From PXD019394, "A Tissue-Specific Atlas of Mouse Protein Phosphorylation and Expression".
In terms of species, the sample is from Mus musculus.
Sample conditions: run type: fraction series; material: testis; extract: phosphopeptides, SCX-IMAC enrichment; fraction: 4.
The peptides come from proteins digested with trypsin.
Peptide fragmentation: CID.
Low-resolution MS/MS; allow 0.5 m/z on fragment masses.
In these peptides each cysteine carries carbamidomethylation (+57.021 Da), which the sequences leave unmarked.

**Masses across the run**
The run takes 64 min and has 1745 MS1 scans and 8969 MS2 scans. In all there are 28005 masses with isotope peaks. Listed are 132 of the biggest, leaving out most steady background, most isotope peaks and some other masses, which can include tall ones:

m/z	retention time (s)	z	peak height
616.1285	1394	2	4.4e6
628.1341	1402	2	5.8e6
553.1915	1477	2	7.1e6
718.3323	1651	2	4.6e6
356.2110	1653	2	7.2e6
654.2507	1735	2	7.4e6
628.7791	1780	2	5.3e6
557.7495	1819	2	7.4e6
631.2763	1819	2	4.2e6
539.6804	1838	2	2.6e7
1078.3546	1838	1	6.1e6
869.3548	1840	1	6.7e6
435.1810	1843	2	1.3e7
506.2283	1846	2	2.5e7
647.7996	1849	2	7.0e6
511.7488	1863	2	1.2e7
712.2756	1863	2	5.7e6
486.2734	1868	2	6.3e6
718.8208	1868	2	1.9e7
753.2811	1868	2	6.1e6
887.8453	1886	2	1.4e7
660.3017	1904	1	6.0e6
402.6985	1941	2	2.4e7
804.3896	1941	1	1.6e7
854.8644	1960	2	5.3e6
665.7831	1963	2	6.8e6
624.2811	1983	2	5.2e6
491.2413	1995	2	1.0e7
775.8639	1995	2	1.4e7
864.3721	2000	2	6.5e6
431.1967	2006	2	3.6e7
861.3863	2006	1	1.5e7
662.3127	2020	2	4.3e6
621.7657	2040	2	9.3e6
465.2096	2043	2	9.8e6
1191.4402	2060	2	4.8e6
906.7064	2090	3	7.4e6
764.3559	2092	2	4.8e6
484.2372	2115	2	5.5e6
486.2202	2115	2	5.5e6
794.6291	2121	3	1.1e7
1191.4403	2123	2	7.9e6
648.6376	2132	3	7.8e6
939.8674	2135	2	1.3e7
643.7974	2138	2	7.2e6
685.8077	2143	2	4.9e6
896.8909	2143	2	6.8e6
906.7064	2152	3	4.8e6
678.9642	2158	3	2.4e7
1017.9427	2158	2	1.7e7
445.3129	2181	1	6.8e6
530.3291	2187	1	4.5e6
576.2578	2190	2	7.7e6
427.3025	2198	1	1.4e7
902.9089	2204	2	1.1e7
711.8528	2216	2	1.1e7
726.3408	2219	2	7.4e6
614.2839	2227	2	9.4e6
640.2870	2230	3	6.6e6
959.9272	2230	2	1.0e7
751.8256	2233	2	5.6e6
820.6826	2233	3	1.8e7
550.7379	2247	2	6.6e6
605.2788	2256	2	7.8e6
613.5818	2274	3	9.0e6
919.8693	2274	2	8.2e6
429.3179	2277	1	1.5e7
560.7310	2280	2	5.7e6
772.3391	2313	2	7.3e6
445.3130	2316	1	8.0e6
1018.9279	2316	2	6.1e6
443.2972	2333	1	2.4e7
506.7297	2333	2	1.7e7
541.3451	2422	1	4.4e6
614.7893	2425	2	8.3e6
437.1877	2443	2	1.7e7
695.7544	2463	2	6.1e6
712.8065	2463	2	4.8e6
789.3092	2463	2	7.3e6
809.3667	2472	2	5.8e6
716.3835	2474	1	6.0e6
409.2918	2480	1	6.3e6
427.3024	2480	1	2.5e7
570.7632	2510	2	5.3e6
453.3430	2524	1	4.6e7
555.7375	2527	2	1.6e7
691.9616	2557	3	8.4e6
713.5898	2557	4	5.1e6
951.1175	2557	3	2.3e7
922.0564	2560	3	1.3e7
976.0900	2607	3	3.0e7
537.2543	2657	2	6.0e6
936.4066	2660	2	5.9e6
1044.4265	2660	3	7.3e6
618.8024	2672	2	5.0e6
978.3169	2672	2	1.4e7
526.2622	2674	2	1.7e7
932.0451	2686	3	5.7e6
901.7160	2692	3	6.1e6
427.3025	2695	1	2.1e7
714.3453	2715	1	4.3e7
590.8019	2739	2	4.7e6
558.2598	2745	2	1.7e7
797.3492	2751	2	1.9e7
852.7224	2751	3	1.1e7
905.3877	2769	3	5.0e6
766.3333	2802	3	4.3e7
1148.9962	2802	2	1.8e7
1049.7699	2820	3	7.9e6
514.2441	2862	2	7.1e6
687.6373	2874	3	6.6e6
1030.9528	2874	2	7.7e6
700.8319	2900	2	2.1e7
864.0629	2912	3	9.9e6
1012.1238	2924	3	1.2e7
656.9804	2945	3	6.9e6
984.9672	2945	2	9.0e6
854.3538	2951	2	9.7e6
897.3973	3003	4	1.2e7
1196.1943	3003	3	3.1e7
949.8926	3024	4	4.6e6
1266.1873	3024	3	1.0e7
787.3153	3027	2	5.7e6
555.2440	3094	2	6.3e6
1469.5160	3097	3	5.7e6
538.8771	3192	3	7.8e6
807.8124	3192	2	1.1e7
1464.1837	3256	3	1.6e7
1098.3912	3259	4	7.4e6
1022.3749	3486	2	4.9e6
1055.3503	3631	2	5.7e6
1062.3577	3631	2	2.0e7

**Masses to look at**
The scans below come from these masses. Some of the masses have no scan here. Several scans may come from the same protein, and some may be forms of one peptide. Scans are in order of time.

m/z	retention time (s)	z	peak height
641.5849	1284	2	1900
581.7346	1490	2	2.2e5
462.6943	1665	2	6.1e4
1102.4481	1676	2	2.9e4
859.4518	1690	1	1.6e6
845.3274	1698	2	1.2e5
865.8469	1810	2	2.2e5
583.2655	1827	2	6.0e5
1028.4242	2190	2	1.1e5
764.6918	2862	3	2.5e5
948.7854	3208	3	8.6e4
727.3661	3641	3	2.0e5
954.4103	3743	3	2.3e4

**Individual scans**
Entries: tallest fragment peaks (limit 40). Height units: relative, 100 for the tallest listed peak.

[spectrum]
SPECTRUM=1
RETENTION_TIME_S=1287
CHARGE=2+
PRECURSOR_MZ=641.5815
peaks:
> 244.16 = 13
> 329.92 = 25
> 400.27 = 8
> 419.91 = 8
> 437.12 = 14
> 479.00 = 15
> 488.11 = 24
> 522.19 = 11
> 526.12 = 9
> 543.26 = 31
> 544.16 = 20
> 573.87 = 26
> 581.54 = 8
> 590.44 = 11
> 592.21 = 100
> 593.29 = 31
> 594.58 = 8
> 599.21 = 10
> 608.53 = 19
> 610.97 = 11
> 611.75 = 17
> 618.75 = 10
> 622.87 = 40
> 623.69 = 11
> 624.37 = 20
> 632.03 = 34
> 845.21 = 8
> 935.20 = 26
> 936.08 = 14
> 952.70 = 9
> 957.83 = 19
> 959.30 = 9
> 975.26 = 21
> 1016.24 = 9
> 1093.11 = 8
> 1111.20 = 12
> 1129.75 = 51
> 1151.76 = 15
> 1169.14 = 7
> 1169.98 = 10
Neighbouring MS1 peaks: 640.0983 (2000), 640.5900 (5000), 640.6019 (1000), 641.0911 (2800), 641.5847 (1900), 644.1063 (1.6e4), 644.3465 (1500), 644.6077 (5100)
Explained peaks: no assignments
Interpretation: no peptide assigned

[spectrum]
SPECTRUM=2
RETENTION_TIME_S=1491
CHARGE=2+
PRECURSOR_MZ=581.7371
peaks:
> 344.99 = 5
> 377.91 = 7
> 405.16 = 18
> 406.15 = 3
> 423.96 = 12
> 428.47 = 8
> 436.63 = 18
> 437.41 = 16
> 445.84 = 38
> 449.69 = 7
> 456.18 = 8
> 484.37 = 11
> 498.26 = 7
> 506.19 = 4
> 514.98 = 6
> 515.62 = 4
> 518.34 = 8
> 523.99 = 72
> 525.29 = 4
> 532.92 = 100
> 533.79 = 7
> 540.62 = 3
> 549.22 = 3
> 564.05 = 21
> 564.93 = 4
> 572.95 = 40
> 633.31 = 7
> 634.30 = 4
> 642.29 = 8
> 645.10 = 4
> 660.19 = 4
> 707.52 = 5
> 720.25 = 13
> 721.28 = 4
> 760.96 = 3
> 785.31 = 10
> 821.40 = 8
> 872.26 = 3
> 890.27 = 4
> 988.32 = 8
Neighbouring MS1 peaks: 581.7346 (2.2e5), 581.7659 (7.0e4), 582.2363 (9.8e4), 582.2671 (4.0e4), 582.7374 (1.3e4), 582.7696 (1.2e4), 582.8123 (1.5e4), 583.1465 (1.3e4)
Explained peaks: y3 +TER 405.16; y4 +I 518.34; y5 +D 633.31; y6 +S 720.25; y7 +T 821.40; b6 645.10; y8-H3PO4++ 445.84; b4-H3PO4 344.99; b7-H3PO4 660.19; b9 or y8 988.32; precursor-H3PO4++ 532.92; precursor-H2O++ 572.95; y3 13C 406.15; y6 13C 721.28
Interpretation: SSS[Phospho]TSDITER
Conf.: uncertain
Alternative assignments: S[Phospho]SSTSDITER (outside chance); SS[Phospho]STSDITER (outside chance)
From: Ral GTPase-activating protein subunit alpha-2 (Ralgapa2, A3KGS3)

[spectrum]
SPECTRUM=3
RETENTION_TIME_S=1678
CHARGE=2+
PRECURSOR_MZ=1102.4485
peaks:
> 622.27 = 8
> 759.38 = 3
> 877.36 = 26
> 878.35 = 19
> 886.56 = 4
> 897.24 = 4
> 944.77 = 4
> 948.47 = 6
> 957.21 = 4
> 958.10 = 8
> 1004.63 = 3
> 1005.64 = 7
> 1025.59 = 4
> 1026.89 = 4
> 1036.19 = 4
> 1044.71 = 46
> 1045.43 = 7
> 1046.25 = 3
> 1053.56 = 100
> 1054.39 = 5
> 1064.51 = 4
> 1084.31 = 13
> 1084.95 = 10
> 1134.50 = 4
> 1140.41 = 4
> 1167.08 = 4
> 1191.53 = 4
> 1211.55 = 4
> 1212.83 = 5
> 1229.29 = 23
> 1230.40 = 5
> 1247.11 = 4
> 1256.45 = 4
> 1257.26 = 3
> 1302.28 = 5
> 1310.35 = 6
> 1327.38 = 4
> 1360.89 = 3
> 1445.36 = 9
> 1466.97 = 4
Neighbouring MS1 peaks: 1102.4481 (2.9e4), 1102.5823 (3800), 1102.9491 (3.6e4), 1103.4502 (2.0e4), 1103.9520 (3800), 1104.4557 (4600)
Explained peaks: y6 622.27; y9 +PSA 877.36; y10 +A 948.47; y12 +AD 1134.50; y13 +G 1191.53; y15 +S[Phospho]S 1445.36; b7 759.38; b12 1256.45; b13 +A 1327.38; y11-H2O 1045.43; b13-NH3 1310.35; precursor-H3PO4++ 1053.56; y11-H2O 13C 1046.25; b12 13C 1257.26
Interpretation: VTDEENAS[Phospho]SGADAPSASDTTAK
Conf.: uncertain
Alternative assignments: VTDEENASS[Phospho]GADAPSASDTTAK (outside chance)
From: E3 SUMO-protein ligase RanBP2 (Ranbp2, Q9ERU9)

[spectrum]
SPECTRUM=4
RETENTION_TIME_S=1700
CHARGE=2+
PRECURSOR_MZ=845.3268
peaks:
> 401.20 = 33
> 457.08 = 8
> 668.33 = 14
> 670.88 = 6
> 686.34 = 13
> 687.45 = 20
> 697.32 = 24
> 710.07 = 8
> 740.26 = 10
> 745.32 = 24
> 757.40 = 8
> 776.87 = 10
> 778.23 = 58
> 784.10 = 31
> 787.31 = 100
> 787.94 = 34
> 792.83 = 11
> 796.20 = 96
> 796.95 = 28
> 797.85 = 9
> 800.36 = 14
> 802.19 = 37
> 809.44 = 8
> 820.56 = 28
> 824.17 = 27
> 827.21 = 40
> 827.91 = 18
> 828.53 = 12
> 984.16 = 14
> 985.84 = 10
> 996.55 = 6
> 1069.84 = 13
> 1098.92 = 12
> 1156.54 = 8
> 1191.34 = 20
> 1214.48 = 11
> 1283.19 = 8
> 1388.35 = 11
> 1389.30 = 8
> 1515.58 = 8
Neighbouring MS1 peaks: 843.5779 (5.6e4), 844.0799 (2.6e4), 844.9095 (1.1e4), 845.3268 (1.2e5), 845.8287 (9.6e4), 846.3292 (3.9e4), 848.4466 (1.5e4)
Explained peaks: y3 +PER 401.20; y5 +S[Phospho]E 697.32; y6 +S 784.10; y7++ +E 457.08; y8 +A 984.16; y10 +DD 1214.48; y12 +SS 1388.35; y13++ +T 745.32; y14++ +L 802.19; b14 1515.58; y6-H3PO4 686.34; y11-H2O 1283.19; y14-H2O++ 792.83; b12-H3PO4 1191.34; precursor-H3PO4++ 796.20; y12 13C 1389.30
Interpretation: SLTSSDDAESS[Phospho]EPER
Conf.: favoured
Alternative assignments: SLTSSDDAES[Phospho]SEPER (outside chance)
From: Biorientation of chromosomes in cell division protein 1-like 1 (Bod1l, E9Q6J5)

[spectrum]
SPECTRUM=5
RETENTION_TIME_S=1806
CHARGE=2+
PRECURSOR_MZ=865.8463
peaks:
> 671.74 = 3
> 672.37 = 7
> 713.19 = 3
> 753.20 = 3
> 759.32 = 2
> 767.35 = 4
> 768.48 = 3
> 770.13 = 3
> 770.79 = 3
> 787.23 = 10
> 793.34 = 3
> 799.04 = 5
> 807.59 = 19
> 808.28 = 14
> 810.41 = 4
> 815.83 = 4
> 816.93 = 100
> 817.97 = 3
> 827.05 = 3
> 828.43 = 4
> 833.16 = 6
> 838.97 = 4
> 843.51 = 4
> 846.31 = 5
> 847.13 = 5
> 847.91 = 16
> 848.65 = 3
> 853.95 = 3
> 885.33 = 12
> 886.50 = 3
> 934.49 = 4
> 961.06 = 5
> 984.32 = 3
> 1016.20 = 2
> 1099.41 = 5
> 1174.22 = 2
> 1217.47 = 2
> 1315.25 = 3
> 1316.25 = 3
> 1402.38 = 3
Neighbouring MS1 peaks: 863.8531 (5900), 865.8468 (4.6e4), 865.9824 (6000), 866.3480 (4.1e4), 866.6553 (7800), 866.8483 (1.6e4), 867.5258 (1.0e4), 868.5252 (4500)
Explained peaks: y5 713.19; y6 +G 770.13; y7 +D 885.33; y8 +V 984.32; y9 +D 1099.41; y12 +SSE 1402.38; b9 846.31; y6-H3PO4 672.37; y7-H3PO4 787.23; y11-H3PO4 1217.47; b9-H2O 828.43; precursor-H3PO4++ 816.93
Interpretation: AGSLSSEDVDGS[Phospho]QENR
Conf.: probable
From: Biorientation of chromosomes in cell division protein 1-like 1 (Bod1l, E9Q6J5)

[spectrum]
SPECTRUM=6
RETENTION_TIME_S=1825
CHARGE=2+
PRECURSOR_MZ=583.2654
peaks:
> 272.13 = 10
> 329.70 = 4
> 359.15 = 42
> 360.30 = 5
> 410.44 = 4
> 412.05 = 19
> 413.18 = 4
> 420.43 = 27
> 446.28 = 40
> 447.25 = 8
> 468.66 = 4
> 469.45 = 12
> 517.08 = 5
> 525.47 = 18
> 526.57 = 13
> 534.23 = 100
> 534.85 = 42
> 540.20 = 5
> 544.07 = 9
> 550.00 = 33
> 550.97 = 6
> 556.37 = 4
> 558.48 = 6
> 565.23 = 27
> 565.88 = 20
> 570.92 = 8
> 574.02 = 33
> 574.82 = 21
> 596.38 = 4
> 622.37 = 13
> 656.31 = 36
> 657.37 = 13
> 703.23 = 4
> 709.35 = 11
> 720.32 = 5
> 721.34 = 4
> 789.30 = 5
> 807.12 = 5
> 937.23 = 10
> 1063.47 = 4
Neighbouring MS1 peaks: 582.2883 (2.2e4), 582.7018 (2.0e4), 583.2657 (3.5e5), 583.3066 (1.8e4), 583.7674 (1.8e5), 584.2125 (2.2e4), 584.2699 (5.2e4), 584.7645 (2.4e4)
Explained peaks: y2 +PR 272.13; y3 +S 359.15; y4 +S 446.28; y6 +PI 656.31; y8 +NS[Phospho] 937.23; y8++ 469.45; b6 720.32; y8-H3PO4++ 420.43; b6-H3PO4 622.37; b6-NH3 703.23; b7-H3PO4 709.35; b7-H2O 789.30; b4-H3PO4 or y7++ 412.05; precursor-H3PO4++ 534.23; precursor-H2O++ 574.02; y3 13C 360.30; y4 13C 447.25; y6 13C 657.37
Interpretation: LDNS[Phospho]PISSPR
Conf.: secure
From: Zinc finger, C3H1-type containing (Zfc3h1, B2RT41)

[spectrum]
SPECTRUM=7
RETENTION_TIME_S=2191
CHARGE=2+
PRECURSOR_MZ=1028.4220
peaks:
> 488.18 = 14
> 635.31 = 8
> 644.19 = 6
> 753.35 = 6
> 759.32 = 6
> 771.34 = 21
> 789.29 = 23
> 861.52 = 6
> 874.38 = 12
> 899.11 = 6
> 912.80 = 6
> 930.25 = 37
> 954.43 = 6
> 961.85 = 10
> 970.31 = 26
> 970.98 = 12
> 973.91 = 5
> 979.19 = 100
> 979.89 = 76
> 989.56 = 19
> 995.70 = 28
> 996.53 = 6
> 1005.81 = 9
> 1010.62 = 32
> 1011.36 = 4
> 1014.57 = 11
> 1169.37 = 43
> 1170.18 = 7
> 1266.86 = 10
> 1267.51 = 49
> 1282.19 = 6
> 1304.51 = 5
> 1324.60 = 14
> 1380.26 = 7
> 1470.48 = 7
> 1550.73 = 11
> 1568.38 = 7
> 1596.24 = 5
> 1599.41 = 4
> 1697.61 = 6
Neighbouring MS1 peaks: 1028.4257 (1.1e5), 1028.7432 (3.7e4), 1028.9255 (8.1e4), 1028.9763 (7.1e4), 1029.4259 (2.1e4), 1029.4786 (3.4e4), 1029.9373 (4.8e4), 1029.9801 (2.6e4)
Explained peaks: y4 488.18; y6 +GV 644.19; y7 +D 759.32; y8 +D 874.38; y11 +PS[Phospho]E 1267.51; b8 789.29; b15 1568.38; y11-H3PO4 1169.37; b8-H2O 771.34; b15-H3PO4 1470.48; precursor-H3PO4++ 979.19; y11-H3PO4 13C 1170.18
Interpretation: SDVGTSELPS[Phospho]EDDGVEPSR
Conf.: secure
From: C2 domain-containing protein 3 (C2cd3, Q52KB6)

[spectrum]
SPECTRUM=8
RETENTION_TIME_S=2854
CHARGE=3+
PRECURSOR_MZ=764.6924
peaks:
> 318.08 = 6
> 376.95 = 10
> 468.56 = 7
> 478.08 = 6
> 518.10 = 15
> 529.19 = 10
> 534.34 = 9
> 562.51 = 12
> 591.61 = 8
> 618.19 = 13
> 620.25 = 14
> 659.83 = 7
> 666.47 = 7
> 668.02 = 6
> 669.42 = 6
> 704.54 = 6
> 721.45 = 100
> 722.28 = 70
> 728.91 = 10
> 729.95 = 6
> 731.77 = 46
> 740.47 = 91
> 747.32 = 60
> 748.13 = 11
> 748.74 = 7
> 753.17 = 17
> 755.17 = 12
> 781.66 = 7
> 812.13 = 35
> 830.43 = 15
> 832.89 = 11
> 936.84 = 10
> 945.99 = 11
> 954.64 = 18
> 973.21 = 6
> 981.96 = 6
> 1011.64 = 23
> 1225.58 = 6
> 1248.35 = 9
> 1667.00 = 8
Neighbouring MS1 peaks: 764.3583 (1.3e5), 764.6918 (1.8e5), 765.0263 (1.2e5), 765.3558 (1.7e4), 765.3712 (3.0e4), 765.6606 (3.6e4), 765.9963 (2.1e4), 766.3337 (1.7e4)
Explained peaks: y5 529.19; y9 954.64; y9++ 478.08; y14++ 740.47; b7 812.13; b5-H3PO4 518.10; b11-H2O 1248.35; b12-H3PO4++ 620.25; b16-H3PO4++ 832.89; b18-H3PO4++ 945.99; precursor-H3PO4+++ 731.77
Interpretation: HS[Phospho]SGS[Phospho]PVPQTQAPQSLLLGAR with an M+1 precursor
Conf.: uncertain
Alternative assignments: HSS[Phospho]GS[Phospho]PVPQTQAPQSLLLGAR with an M+1 precursor (uncertain); HS[Phospho]S[Phospho]GSPVPQTQAPQSLLLGAR with an M+1 precursor (outside chance)
From: Serine/threonine-protein kinase ULK2 (Ulk2, Q9QY01)

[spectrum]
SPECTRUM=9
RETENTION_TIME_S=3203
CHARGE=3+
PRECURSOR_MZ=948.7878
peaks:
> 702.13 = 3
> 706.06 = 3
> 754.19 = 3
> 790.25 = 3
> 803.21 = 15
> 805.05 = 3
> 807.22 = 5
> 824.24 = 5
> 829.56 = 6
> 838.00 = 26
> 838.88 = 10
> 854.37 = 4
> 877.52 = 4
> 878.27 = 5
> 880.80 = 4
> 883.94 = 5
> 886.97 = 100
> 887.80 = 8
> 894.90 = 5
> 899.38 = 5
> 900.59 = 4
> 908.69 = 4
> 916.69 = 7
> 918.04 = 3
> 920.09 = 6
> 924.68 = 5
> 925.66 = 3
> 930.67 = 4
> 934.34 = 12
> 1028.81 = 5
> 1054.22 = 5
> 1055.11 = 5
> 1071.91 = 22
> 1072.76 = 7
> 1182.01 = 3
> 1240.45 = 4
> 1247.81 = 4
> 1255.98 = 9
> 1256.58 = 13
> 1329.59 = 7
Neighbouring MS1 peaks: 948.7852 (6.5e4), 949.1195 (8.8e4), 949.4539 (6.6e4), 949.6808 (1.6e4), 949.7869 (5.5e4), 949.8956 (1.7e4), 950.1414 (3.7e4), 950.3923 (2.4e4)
Explained peaks: y14++ 803.21; y24++ 1255.98; y25++ +F 1329.59; y17-H2O++ 934.34; y16-H3PO4++ or y24+++ 838.00; y16++ or y25+++ 886.97; y20++ or b21-H3PO4++ 1071.91
Interpretation: SVFPATVSAVLPAPS[Phospho]PCSS[Phospho]PKTGLSAR
Conf.: uncertain
Alternative assignments: SVFPATVSAVLPAPS[Phospho]PCS[Phospho]SPKTGLSAR (outside chance); SVFPATVSAVLPAPSPCS[Phospho]S[Phospho]PKTGLSAR (outside chance)
From: Serine/threonine-protein kinase D3 (Prkd3, Q8K1Y2), if the peptide is right

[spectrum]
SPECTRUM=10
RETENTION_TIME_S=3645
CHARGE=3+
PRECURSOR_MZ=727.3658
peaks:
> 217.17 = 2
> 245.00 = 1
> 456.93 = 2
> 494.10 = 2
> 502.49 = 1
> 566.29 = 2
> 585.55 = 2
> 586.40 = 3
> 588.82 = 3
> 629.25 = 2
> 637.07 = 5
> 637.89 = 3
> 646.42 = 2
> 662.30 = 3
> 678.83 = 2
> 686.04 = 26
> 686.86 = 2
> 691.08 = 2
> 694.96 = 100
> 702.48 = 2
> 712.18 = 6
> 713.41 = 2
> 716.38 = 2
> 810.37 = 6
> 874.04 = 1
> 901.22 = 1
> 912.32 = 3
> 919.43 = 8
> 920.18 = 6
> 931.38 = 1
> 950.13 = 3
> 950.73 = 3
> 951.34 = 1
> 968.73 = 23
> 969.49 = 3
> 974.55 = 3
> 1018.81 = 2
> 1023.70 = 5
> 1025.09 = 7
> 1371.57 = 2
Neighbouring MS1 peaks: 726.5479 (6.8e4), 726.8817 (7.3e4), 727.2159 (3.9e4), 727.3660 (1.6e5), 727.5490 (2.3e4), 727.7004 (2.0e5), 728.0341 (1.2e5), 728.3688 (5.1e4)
Explained peaks: y6 702.48; y12++ 686.04; y18++ 1025.09; b7 810.37; y12-H3PO4++ 637.07; y17-H3PO4++ 919.43; y17++ or b18-H3PO4++ 968.73; precursor-H3PO4+++ 694.96
Interpretation: MLGQKAT[Phospho]PPPS[Phospho]PLLSELLK
Conf.: secure
From: Bromodomain-containing protein 8 (Brd8, Q8R3B7)

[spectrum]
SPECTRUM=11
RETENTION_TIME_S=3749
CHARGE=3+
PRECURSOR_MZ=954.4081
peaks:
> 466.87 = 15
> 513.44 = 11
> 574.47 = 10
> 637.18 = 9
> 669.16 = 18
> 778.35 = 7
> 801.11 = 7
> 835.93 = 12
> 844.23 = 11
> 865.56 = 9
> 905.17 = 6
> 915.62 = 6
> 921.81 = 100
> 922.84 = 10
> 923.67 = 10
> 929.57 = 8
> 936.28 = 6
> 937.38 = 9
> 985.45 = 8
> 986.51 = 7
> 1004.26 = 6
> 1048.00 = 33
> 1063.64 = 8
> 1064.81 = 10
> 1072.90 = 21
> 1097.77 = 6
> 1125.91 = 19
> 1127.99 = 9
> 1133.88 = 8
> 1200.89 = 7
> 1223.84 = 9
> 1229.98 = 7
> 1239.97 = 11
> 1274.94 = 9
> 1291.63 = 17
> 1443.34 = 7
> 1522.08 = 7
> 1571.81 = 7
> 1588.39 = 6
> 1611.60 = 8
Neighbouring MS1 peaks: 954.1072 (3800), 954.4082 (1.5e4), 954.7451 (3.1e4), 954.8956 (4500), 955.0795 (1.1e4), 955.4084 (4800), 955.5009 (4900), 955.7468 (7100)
Explained peaks: y6 778.35; y8++ +PG 466.87; y11++ +SSS[Phospho] 637.18; y17++ 1004.26; y18++ +S 1048.00; y19++ +V 1097.77; y20++ +G 1125.91; y23++ +GGL 1239.97; b10 985.45; b23++ 1223.84; y21-H3PO4++ 1133.88; b8-H3PO4 669.16; precursor-H3PO4+++ 921.81
Interpretation: S[Phospho]ESGGLGVSMVEYVLSSS[Phospho]PGDSCLRK
Conf.: outside chance
Alternative assignments: SES[Phospho]GGLGVSMVEYVLSSS[Phospho]PGDSCLRK (outside chance); S[Phospho]ESGGLGVSMVEYVLS[Phospho]SSPGDSCLRK (outside chance); SES[Phospho]GGLGVSMVEYVLS[Phospho]SSPGDSCLRK (outside chance)
From: Pumilio homolog 1 (Pum1, Q80U78), if the peptide is right

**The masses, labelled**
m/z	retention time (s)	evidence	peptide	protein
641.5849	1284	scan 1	unassigned	-
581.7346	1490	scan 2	SSS[Phospho]TSDITER (site uncertain)	Ralgapa2
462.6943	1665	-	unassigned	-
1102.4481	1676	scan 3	VTDEENAS[Phospho]SGADAPSASDTTAK (site uncertain)	Ranbp2
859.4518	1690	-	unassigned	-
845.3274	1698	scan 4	SLTSSDDAESS[Phospho]EPER (site uncertain)	Bod1l
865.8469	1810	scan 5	AGSLSSEDVDGS[Phospho]QENR	Bod1l
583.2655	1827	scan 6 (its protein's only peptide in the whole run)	LDNS[Phospho]PISSPR	Zfc3h1 (rests on one peptide)
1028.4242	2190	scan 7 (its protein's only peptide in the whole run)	SDVGTSELPS[Phospho]EDDGVEPSR	C2cd3 (rests on one peptide)
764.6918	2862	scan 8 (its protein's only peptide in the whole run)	HS[Phospho]SGS[Phospho]PVPQTQAPQSLLLGAR with an M+1 precursor (site uncertain)	Ulk2 (rests on one peptide)
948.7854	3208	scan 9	SVFPATVSAVLPAPS[Phospho]PCSS[Phospho]PKTGLSAR (only a guess)	Prkd3, if the peptide is right
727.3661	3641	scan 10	MLGQKAT[Phospho]PPPS[Phospho]PLLSELLK	Brd8
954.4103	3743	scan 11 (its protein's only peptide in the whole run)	S[Phospho]ESGGLGVSMVEYVLSSS[Phospho]PGDSCLRK (only a guess)	Pum1, if the peptide is right (rests on one peptide)

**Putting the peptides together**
- Scans 4 and 5: 2 peptides of Biorientation of chromosomes in cell division protein 1-like 1 (Bod1l, E9Q6J5). These scans cover residues 1674-1689 and 2888-2902 of its 3032 residues.